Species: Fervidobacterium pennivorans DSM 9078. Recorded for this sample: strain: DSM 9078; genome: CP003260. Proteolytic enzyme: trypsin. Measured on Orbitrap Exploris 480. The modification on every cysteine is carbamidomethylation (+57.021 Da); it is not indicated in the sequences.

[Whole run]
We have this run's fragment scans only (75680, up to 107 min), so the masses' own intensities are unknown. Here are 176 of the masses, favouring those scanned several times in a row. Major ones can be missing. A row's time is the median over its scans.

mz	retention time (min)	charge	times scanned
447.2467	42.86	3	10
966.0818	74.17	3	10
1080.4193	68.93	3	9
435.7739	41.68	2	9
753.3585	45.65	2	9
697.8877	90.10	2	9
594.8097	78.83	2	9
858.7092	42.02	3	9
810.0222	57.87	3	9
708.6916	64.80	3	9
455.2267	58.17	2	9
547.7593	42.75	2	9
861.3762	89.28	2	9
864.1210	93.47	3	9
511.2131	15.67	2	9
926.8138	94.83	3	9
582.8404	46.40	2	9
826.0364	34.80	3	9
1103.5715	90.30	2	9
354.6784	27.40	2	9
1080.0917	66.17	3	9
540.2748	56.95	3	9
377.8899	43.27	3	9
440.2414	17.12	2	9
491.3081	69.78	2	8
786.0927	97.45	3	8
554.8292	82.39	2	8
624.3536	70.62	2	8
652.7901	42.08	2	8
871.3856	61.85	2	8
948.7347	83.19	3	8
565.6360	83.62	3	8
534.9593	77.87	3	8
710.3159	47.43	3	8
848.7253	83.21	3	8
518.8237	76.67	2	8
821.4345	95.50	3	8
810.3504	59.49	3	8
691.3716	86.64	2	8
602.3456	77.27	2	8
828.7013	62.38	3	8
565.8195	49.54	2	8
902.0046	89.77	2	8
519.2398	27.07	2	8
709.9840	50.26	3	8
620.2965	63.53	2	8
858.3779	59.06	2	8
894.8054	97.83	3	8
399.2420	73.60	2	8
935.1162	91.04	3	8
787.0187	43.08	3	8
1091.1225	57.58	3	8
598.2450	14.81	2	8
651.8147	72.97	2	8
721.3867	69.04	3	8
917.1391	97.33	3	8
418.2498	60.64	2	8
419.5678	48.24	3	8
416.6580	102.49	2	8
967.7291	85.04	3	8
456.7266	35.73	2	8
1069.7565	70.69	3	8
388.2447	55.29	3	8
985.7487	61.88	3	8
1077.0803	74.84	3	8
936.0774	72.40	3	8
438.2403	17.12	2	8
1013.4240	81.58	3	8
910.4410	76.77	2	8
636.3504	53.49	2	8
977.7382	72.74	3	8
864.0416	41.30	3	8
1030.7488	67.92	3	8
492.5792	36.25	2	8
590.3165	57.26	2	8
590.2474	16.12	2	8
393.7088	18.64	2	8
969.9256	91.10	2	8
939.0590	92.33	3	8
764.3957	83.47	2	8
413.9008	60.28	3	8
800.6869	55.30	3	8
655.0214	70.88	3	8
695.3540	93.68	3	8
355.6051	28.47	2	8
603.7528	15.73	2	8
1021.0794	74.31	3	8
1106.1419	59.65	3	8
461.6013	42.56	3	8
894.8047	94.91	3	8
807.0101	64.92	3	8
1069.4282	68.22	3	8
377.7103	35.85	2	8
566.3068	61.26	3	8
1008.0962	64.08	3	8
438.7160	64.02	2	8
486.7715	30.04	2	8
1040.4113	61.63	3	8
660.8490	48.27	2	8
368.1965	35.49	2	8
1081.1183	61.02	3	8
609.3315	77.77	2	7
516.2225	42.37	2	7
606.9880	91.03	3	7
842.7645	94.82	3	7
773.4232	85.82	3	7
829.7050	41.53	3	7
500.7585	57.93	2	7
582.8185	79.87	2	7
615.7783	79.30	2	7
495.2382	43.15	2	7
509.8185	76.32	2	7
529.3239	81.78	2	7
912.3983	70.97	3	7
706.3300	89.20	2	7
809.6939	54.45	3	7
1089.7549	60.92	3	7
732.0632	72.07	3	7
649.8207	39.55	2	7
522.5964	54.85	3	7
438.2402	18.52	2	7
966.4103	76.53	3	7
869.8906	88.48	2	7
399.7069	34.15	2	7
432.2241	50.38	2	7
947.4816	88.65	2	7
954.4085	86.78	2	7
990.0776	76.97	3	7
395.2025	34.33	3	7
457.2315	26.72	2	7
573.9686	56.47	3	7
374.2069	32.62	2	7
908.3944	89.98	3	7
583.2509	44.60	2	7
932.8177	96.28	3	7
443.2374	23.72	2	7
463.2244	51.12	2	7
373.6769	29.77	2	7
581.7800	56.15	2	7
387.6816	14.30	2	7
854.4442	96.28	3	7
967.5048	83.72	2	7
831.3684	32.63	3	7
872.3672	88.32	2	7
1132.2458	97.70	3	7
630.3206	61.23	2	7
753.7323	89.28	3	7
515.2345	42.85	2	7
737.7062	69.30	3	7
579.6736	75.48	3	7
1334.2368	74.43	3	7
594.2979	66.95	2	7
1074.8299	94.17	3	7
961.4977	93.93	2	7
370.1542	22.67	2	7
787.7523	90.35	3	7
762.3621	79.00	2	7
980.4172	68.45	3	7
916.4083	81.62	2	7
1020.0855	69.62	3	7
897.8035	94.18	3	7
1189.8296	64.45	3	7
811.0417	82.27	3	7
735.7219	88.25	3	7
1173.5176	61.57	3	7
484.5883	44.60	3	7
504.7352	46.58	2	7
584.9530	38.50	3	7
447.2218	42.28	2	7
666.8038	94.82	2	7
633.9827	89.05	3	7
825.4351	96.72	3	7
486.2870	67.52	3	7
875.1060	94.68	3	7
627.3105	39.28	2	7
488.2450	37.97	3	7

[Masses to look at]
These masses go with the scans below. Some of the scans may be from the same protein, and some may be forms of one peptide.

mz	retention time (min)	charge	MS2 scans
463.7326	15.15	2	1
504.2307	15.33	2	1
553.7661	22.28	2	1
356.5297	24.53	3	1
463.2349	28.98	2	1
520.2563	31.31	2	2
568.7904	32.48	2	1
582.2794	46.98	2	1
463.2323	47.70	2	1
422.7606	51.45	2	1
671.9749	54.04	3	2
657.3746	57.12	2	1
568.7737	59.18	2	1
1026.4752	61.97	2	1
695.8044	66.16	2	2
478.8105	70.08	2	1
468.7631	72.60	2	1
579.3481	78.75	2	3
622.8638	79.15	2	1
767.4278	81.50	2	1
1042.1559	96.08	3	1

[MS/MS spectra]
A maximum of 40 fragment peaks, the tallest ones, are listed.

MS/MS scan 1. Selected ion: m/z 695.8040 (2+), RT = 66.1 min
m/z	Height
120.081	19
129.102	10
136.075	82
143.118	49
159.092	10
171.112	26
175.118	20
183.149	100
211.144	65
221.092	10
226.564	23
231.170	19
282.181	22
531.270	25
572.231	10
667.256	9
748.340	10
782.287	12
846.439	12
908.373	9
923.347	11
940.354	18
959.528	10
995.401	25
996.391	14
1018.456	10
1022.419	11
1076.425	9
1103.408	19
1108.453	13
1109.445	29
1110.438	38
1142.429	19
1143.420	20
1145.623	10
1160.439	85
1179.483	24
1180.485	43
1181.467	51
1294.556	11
Best candidate: not identified

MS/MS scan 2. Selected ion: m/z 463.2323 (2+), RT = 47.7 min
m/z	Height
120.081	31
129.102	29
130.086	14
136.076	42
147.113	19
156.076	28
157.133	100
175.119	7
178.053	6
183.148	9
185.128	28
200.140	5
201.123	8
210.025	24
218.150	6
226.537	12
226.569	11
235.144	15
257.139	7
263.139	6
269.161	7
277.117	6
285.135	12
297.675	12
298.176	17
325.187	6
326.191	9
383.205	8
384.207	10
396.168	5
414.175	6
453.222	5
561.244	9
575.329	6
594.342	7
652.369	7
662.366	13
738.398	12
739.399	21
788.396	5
Best candidate: HFEFFAK - 99%
Source protein: Purine nucleoside phosphorylase (Ferpe_0535, H9UAY0)
Matched peaks: 120.081: imm. F | 129.102: y1-H2O | 130.086: y1-NH3 | 147.113: y1 | 200.140: y2-H2O | 201.123: y2-NH3 | 218.150: y2 | 257.139: a2 | 285.135: b2 | 396.168: b3-H2O | 414.175: b3 | 561.244: b4 | 788.396: y6

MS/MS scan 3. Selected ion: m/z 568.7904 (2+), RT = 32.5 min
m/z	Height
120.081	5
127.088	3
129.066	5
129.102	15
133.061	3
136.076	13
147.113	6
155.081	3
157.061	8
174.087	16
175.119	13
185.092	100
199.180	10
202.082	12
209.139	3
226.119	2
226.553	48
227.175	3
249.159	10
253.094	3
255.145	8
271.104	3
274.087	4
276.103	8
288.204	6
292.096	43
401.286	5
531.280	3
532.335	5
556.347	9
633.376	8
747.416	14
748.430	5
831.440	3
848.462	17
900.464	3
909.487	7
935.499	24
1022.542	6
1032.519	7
Best candidate: NSSTNTMIIR - 99%
Source protein: GLUG motif-containing protein (Ferpe_1998, H9UEV3)
Matched peaks: 174.087: a2 | 175.119: y1 | 202.082: b2 | 271.104: b3-H2O | 288.204: y2 | 401.286: y3 | 532.335: y4 | 633.376: y5 | 747.416: y6 | 831.440: y7-NH3 | 848.462: y7 | 935.499: y8 | 1022.542: y9

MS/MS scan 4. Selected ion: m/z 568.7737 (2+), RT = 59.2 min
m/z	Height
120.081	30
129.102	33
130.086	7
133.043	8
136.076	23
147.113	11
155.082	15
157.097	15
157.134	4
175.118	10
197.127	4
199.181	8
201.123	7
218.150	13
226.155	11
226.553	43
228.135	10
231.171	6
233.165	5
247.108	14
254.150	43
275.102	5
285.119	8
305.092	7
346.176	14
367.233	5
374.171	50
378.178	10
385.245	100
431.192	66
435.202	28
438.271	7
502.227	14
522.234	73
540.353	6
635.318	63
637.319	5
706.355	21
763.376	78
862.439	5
Best candidate: (pyro)-QYVGALSGCAK - 99%
Source protein: GLUG motif-containing protein (Ferpe_1998, H9UEV3)
Matched peaks: 129.102: y1-H2O | 130.086: y1-NH3 | 133.043: imm. C(cam) | 136.076: imm. Y | 147.113: y1 | 157.097: internal-VG | 201.123: y2-NH3 | 218.150: y2 | 228.135: internal-VGA | 247.108: a2 | 275.102: b2 | 305.092: internal-SGC | 346.176: a3 | 374.171: b3 | 378.178: y3 | 431.192: b4 | 435.202: y4 | 502.227: b5 | 522.234: y5 | 635.318: y6 | 706.355: y7 | 763.376: y8 | 862.439: y9

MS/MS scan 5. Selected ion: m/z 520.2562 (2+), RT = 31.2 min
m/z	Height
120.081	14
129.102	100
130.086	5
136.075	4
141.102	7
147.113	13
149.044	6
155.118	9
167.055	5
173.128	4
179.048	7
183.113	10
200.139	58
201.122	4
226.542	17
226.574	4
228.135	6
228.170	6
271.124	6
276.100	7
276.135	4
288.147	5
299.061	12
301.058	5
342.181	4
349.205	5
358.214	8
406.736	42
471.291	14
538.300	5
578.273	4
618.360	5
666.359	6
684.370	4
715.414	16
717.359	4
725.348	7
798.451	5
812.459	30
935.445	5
Best candidate: NISFNDTTK - 85%
Source protein: GLUG motif-containing protein (Ferpe_1998, H9UEV3)
Matched peaks: 120.081: imm. F | 129.102: y1-H2O | 130.086: y1-NH3 | 147.113: y1 | 200.139: a2 | 228.135: b2 | 349.205: y3 | 578.273: y5 | 725.348: y6

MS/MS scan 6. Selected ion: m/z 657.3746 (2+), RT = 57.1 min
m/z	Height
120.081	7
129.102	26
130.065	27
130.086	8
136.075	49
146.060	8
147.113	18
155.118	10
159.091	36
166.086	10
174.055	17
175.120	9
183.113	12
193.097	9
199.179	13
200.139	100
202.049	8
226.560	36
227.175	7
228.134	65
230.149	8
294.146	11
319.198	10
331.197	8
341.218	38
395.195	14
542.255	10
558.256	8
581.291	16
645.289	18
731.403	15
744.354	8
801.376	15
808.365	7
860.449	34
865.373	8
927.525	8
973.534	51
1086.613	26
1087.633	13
Best candidate: NLIIENANITAK - 99%
Source protein: GLUG motif-containing protein (Ferpe_1998, H9UEV3)
Matched peaks: 129.102: y1-H2O | 130.086: y1-NH3 | 147.113: y1 | 199.179: internal-LI-CO | 200.139: a2 | 227.175: internal-LI | 228.134: b2 | 319.198: y3 | 341.218: b3 | 731.403: y7 | 860.449: y8 | 973.534: y9 | 1086.613: y10

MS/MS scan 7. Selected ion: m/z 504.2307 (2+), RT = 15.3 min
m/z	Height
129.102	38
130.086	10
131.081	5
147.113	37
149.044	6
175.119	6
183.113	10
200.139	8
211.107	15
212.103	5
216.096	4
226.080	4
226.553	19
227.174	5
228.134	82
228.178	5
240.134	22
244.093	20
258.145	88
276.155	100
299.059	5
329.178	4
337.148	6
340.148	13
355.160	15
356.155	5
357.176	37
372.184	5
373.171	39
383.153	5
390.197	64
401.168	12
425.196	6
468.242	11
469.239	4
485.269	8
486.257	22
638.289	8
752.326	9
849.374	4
Best candidate: SAPNYDNAR - 65%
Source protein: GLUG motif-containing protein (Ferpe_1998, H9UEV3), if the peptide is right
Matched peaks: 131.081: a2 | 175.119: y1 | 228.134: a3 | 425.196: y7++ | 638.289: y5 | 752.326: y6 | 849.374: y7

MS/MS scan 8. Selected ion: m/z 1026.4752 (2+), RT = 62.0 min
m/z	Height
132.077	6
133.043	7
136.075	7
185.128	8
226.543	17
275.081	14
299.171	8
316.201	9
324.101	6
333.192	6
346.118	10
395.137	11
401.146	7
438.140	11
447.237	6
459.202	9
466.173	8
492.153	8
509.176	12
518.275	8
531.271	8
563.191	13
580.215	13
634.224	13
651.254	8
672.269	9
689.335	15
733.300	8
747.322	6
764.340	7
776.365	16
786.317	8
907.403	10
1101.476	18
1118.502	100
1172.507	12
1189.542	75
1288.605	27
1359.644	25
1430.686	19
Best candidate: IANCYAAVAPNMSGNANWK - 99%
Source protein: GLUG motif-containing protein (Ferpe_1998, H9UEV3)
Matched peaks: 133.043: imm. C(cam) | 136.075: imm. Y | 185.128: b2 | 275.081: internal-NC | 299.171: b3 | 324.101: internal-CY | 333.192: y2 | 346.118: internal-ANC | 395.137: internal-CYA | 447.237: y3 | 459.202: b4 | 466.173: internal-CYAA | 518.275: y4 | 689.335: y6 | 747.322: b7-NH3 | 764.340: b7 | 776.365: y7 | 907.403: y8 | 1101.476: y10-NH3 | 1118.502: y10 | 1172.507: y11-NH3 | 1189.542: y11 | 1288.605: y12 | 1359.644: y13 | 1430.686: y14

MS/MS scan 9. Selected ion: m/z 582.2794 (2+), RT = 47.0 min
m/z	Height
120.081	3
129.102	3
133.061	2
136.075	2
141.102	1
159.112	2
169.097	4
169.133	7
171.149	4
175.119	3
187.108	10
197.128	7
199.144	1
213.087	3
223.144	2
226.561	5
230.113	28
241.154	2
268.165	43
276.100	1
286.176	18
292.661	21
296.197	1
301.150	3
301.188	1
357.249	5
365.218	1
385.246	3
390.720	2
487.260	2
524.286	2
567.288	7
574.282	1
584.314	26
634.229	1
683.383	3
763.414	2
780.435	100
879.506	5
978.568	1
Best candidate: IANCYAAVAPN - 45%
Source protein: GLUG motif-containing protein (Ferpe_1998, H9UEV3), if the peptide is right
Matched peaks: 133.061: y1 | 136.075: imm. Y | 213.087: y2-NH3 | 230.113: y2 | 301.150: y3

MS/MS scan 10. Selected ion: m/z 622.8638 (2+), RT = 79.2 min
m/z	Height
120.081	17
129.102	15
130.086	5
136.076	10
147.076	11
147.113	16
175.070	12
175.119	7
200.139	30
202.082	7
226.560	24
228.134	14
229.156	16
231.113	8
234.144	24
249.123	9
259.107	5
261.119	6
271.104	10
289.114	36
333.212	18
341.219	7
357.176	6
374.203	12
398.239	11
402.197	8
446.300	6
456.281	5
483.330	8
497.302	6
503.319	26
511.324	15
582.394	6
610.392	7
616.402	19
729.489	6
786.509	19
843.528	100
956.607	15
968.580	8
Best candidate: SSNIGGLIGLVSK - 99%
Source protein: GLUG motif-containing protein (Ferpe_1998, H9UEV3)
Matched peaks: 129.102: y1-H2O | 130.086: y1-NH3 | 147.076: a2 | 147.113: y1 | 175.070: b2 | 200.139: internal-NI-CO | 202.082: internal-SN | 228.134: internal-NI | 234.144: y2 | 261.119: a3 | 271.104: b3-H2O | 289.114: b3 | 333.212: y3 | 341.219: internal-IGGL | 374.203: a4 | 402.197: b4 | 446.300: y4 | 503.319: y5 | 616.402: y6 | 729.489: y7 | 786.509: y8 | 843.528: y9 | 956.607: y10

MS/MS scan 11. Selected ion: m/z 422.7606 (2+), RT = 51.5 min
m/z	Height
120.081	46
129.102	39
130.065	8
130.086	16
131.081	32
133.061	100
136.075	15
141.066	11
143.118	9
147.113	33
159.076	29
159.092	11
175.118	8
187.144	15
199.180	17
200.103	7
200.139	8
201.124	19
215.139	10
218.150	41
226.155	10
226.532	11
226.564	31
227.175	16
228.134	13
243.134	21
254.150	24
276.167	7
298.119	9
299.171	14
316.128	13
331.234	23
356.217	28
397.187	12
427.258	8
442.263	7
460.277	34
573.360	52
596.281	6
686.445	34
Best candidate: GTLLEIAK - 99%
Source protein: Purine nucleoside phosphorylase (Ferpe_0535, H9UAY0)
Matched peaks: 129.102: y1-H2O | 130.086: y1-NH3 | 131.081: a2 | 141.066: b2-H2O | 147.113: y1 | 159.076: b2 | 187.144: internal-TL-CO | 199.180: internal-LL-CO | 200.139: y2-H2O | 201.124: y2-NH3 | 215.139: internal-TL | 218.150: y2 | 227.175: internal-LL | 243.134: internal-LE | 254.150: b3-H2O | 331.234: y3 | 356.217: internal-LLE | 427.258: internal-LEIA | 442.263: y4-H2O | 460.277: y4 | 573.360: y5 | 686.445: y6

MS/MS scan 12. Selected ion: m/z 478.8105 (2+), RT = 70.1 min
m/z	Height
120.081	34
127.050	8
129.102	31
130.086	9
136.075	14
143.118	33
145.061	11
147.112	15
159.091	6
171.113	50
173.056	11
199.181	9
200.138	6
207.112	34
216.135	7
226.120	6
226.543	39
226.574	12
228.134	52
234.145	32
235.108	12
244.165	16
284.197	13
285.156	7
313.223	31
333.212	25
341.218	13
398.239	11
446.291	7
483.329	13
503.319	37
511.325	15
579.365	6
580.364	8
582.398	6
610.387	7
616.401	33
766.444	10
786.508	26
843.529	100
Against scan 10, this peptide measures about 288.11 Da lighter. Recurring here: scan 10's y1, y2, y3, y5, y6, y8 and y9.
Best candidate: IGGLIGLVSK - 99%
Source protein: GLUG motif-containing protein (Ferpe_1998, H9UEV3)
Matched peaks: 129.102: y1-H2O | 130.086: y1-NH3 | 143.118: a2 | 147.112: y1 | 171.113: b2 | 200.138: a3 | 216.135: y2-H2O | 228.134: b3 | 234.145: y2 | 284.197: internal-GLI | 313.223: a4 | 333.212: y3 | 341.218: b4 | 483.329: a6 | 503.319: y5 | 511.325: b6 | 616.401: y6 | 786.508: y8 | 843.529: y9

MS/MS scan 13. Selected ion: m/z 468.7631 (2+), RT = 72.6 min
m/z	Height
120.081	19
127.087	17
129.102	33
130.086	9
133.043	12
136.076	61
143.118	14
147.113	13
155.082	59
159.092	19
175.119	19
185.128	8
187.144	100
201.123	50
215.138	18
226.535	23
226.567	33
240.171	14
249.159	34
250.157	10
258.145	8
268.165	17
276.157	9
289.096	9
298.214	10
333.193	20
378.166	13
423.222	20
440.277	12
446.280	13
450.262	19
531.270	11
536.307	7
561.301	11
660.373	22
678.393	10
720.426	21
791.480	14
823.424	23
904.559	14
Best candidate: IYVDLWK - 99%
Source protein: Purine nucleoside phosphorylase (Ferpe_0535, H9UAY0)
Matched peaks: 129.102: y1-H2O | 130.086: y1-NH3 | 136.076: imm. Y | 147.113: y1 | 159.092: imm. W | 249.159: a2 | 333.193: y2 | 378.166: internal-YVD | 446.280: y3 | 561.301: y4 | 660.373: y5 | 823.424: y6

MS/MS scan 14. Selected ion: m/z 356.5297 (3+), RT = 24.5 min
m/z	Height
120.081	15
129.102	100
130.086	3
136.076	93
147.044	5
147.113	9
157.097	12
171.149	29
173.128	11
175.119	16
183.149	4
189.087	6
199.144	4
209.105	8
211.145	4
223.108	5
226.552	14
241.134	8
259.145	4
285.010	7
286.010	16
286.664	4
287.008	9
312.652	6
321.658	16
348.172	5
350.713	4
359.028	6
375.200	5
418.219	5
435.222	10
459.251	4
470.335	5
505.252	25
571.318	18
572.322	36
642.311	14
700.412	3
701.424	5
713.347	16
Best candidate: VVGVAHSGWR - 99%
Source protein: Purine nucleoside phosphorylase (Ferpe_0535, H9UAY0)
Matched peaks: 171.149: a2 | 175.119: y1 | 199.144: b2 | 312.652: y5-H2O++ | 321.658: y5++ | 348.172: y6-H2O++ | 418.219: y3 | 435.222: y8++ | 505.252: y4 | 642.311: y5 | 713.347: y6

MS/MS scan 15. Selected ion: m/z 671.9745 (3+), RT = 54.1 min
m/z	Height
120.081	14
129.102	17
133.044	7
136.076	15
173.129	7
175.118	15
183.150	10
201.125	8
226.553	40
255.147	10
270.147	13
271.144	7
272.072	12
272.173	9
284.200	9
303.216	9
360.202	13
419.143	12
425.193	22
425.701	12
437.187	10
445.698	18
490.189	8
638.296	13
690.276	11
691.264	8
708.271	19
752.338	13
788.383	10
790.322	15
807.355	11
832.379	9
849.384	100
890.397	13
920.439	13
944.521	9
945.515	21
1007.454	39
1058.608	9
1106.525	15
Best candidate: QCFASNVTVSAPNYDNAR - 99%
Source protein: GLUG motif-containing protein (Ferpe_1998, H9UEV3)
Matched peaks: 120.081: imm. F | 133.044: imm. C(cam) | 136.076: imm. Y | 173.129: internal-VT-CO | 175.118: y1 | 201.125: internal-VT | 272.072: b2-NH3 | 360.202: y3 | 419.143: b3-NH3 | 425.193: y7++ | 638.296: y5 | 690.276: b6-H2O | 691.264: b6-NH3 | 708.271: b6 | 752.338: y6 | 790.322: b7-NH3 | 807.355: b7 | 849.384: y7 | 890.397: b8-H2O | 920.439: y8 | 1007.454: b9 | 1106.525: y10

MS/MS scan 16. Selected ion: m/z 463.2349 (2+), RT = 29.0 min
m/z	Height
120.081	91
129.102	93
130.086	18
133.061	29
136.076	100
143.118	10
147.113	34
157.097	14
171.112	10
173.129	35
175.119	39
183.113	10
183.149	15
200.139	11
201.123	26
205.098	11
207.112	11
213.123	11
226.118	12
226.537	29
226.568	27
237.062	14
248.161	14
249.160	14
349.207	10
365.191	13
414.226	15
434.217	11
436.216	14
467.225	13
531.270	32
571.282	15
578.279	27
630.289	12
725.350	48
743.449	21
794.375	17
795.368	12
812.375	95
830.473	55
Relative to scan 5, the neutral mass is about 114.04 Da lighter. Recurring here: scan 5's y1, y3, y5 and y6.
Best candidate: ISFNDTTK - 99%
Source protein: GLUG motif-containing protein (Ferpe_1998, H9UEV3)
Matched peaks: 120.081: imm. F | 129.102: y1-H2O | 130.086: y1-NH3 | 147.113: y1 | 173.129: a2 | 183.113: b2-H2O | 201.123: b2 | 248.161: y2 | 349.207: y3 | 578.279: y5 | 725.350: y6 | 794.375: y7-H2O | 812.375: y7

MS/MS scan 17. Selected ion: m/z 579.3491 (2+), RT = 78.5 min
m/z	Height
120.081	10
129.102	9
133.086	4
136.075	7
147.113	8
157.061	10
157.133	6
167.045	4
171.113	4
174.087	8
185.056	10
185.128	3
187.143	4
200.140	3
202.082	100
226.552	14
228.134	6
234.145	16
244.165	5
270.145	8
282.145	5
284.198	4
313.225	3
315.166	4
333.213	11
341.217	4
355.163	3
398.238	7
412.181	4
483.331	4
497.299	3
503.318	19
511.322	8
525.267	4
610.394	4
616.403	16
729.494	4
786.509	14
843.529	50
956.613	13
Relative to scan 10, the neutral mass is about 87.03 Da lighter. Recurring here: scan 10's y1, y2, y3, y5, y6, y8, y9 and y10. Moved by the same mass: that scan's b3 to 202.082 (b2 here), b4 to 315.166 (b3 here).
Best candidate: SNIGGLIGLVSK - 99%
Source protein: GLUG motif-containing protein (Ferpe_1998, H9UEV3)
Matched peaks: 129.102: y1-H2O | 147.113: y1 | 171.113: internal-IG | 174.087: a2 | 185.056: b2-NH3 | 200.140: internal-NI-CO | 202.082: b2 | 228.134: internal-NI | 234.145: y2 | 284.198: internal-GLI | 315.166: b3 | 333.213: y3 | 341.217: internal-IGGL | 355.163: b4-NH3 | 412.181: b5-NH3 | 503.318: y5 | 525.267: b6-NH3 | 616.403: y6 | 786.509: y8 | 843.529: y9 | 956.613: y10

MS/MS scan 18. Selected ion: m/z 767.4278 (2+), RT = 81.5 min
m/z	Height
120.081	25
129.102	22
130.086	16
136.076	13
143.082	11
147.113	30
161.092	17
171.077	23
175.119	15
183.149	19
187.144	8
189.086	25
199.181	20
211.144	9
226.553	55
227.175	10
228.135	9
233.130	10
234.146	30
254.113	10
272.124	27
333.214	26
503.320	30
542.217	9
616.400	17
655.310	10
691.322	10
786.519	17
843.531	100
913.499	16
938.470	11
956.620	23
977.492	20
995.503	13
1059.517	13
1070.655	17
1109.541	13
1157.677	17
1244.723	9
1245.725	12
Relative to scan 10, this peptide measures about 289.13 Da heavier. Recurring here: that scan's y1, y2, y3, y5, y6, y8, y9 and y10. Moved by the same mass: that scan's b4 to 691.322 (b7 here).
Best candidate: STTSSNIGGLIGLVSK - 99%
Source protein: GLUG motif-containing protein (Ferpe_1998, H9UEV3)
Matched peaks: 129.102: y1-H2O | 130.086: y1-NH3 | 147.113: y1 | 161.092: a2 | 171.077: b2-H2O | 189.086: b2 | 199.181: internal-LI-CO | 227.175: internal-LI | 228.135: internal-NI | 234.146: y2 | 272.124: b3-H2O | 333.214: y3 | 503.320: y5 | 616.400: y6 | 691.322: b7 | 786.519: y8 | 843.531: y9 | 956.620: y10 | 1070.655: y11 | 1157.677: y12 | 1244.723: y13 | 1245.725: y13 iso1

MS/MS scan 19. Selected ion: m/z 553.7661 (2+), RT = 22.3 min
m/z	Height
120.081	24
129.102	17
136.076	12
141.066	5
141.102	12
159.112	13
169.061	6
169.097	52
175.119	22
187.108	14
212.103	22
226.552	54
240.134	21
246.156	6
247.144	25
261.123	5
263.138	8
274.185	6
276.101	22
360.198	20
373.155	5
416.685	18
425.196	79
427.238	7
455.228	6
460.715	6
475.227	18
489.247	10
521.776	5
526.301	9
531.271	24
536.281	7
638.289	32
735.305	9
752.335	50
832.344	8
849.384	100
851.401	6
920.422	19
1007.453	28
Relative to scan 15, the neutral mass is about 907.38 Da lighter. Recurring here: scan 15's y1, y3, y5, y6, y7, y7++ and y8.
Best candidate: VSAPNYDNAR - 99%
Source protein: GLUG motif-containing protein (Ferpe_1998, H9UEV3)
Matched peaks: 136.076: imm. Y | 159.112: a2 | 169.097: b2-H2O | 175.119: y1 | 187.108: b2 | 212.103: internal-PN | 240.134: b3-H2O | 246.156: y2 | 360.198: y3 | 416.685: y7-NH3++ | 425.196: y7++ | 460.715: y8++ | 475.227: y4 | 638.289: y5 | 735.305: y6-NH3 | 752.335: y6 | 849.384: y7 | 920.422: y8 | 1007.453: y9

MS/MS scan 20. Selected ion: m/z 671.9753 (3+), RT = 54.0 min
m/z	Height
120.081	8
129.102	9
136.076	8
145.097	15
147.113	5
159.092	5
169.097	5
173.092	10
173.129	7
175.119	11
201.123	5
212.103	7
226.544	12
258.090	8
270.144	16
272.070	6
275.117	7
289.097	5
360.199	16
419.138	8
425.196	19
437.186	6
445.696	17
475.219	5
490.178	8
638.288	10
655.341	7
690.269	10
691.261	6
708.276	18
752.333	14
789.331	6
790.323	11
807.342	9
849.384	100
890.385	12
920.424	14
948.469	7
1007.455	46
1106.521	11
The same precursor as scan 15 and at about the same time. Shared peaks include scan 15's y1, y3, y5, y6, y7, y7++, y8 and y10.
Best candidate: QCFASNVTVSAPNYDNAR - 99%
Source protein: GLUG motif-containing protein (Ferpe_1998, H9UEV3)
Matched peaks: 120.081: imm. F | 136.076: imm. Y | 169.097: internal-AP | 173.129: internal-VT-CO | 175.119: y1 | 201.123: internal-VT | 212.103: internal-PN | 272.070: b2-NH3 | 289.097: b2 | 360.199: y3 | 419.138: b3-NH3 | 425.196: y7++ | 490.178: b4-NH3 | 638.288: y5 | 690.269: b6-H2O | 708.276: b6 | 752.333: y6 | 789.331: b7-H2O | 790.323: b7-NH3 | 807.342: b7 | 849.384: y7 | 890.385: b8-H2O | 920.424: y8 | 1007.455: b9 | 1106.521: y10

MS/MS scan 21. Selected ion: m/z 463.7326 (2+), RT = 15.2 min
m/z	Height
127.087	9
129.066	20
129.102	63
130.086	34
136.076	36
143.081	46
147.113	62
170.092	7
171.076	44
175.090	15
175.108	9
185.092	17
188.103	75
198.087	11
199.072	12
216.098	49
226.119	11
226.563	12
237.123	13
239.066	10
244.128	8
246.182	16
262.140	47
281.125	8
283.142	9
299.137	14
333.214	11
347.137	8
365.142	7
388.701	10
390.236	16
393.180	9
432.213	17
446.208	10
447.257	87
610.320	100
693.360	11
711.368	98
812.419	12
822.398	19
Best candidate: NTTYGGSVK - 99%
Source protein: GLUG motif-containing protein (Ferpe_1998, H9UEV3)
Matched peaks: 129.102: y1-H2O | 130.086: y1-NH3 | 136.076: imm. Y | 147.113: y1 | 188.103: a2 | 198.087: b2-H2O | 199.072: b2-NH3 | 216.098: b2 | 226.119: internal-GSV-H2O | 244.128: internal-GSV | 246.182: y2 | 299.137: b3-H2O | 333.214: y3 | 390.236: y4 | 447.257: y5 | 610.320: y6 | 693.360: y7-H2O | 711.368: y7 | 812.419: y8

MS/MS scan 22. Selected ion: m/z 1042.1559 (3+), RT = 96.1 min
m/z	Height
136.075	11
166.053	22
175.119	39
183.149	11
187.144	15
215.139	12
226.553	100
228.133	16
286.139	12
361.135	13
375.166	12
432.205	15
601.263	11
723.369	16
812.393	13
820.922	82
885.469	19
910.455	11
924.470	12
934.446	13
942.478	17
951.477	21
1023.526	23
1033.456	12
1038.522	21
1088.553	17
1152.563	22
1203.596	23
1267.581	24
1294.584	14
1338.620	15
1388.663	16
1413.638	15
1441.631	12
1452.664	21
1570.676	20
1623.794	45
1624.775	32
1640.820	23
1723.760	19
Best candidate: AENSYYAYVGGLIGDVNADNSSTNTM(ox)IIR - 90%
Source protein: GLUG motif-containing protein (Ferpe_1998, H9UEV3)
Matched peaks: 136.075: imm. Y | 175.119: y1 | 228.133: internal-GGL | 286.139: internal-IGD | 934.446: y8-NH3 | 951.477: y8 | 1038.522: y9 | 1152.563: y10 | 1267.581: y11 | 1338.620: y12 | 1388.663: y13-CH4SO | 1441.631: b14-NH3 | 1452.664: y13 | 1723.760: y16

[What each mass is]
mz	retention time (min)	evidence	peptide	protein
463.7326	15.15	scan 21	NTTYGGSVK	GLUG motif-containing protein (H9UEV3)
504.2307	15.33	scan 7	SAPNYDNAR (uncertain)	GLUG motif-containing protein (H9UEV3), if the peptide is right
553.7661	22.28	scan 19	VSAPNYDNAR	GLUG motif-containing protein (H9UEV3)
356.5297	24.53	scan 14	VVGVAHSGWR	Purine nucleoside phosphorylase (H9UAY0)
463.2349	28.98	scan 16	ISFNDTTK	GLUG motif-containing protein (H9UEV3)
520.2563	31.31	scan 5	NISFNDTTK	GLUG motif-containing protein (H9UEV3)
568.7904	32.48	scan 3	NSSTNTMIIR	GLUG motif-containing protein (H9UEV3)
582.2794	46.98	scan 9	IANCYAAVAPN (only a guess)	GLUG motif-containing protein (H9UEV3), if the peptide is right
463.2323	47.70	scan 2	HFEFFAK	Purine nucleoside phosphorylase (H9UAY0)
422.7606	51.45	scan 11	GTLLEIAK	Purine nucleoside phosphorylase (H9UAY0)
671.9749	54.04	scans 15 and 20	QCFASNVTVSAPNYDNAR	GLUG motif-containing protein (H9UEV3)
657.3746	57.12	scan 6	NLIIENANITAK	GLUG motif-containing protein (H9UEV3)
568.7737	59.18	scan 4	(pyro)-QYVGALSGCAK	GLUG motif-containing protein (H9UEV3)
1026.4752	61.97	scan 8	IANCYAAVAPNMSGNANWK	GLUG motif-containing protein (H9UEV3)
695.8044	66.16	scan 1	unknown	-
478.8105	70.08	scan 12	IGGLIGLVSK	GLUG motif-containing protein (H9UEV3)
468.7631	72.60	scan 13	IYVDLWK	Purine nucleoside phosphorylase (H9UAY0)
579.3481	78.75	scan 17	SNIGGLIGLVSK	GLUG motif-containing protein (H9UEV3)
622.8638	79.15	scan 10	SSNIGGLIGLVSK	GLUG motif-containing protein (H9UEV3)
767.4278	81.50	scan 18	STTSSNIGGLIGLVSK	GLUG motif-containing protein (H9UEV3)
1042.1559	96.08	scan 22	AENSYYAYVGGLIGDVNADNSSTNTM(ox)IIR	GLUG motif-containing protein (H9UEV3)

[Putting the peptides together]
- Scans 2, 11, 13 and 14: 4 peptides of Purine nucleoside phosphorylase (Ferpe_0535, H9UAY0). These scans cover residues 65-71, 142-159 and 215-221 of its 269 residues.
- Scans 3, 4, 5, 6, 8, 10, 12, 15, 16, 17, 18, 19, 20, 21 and 22: 14 peptides of GLUG motif-containing protein (Ferpe_1998, H9UEV3). These scans cover residues 529-537, 553-575, 591-637 and 668-711 of its 785 residues. Scans 7 and 9 may belong here too.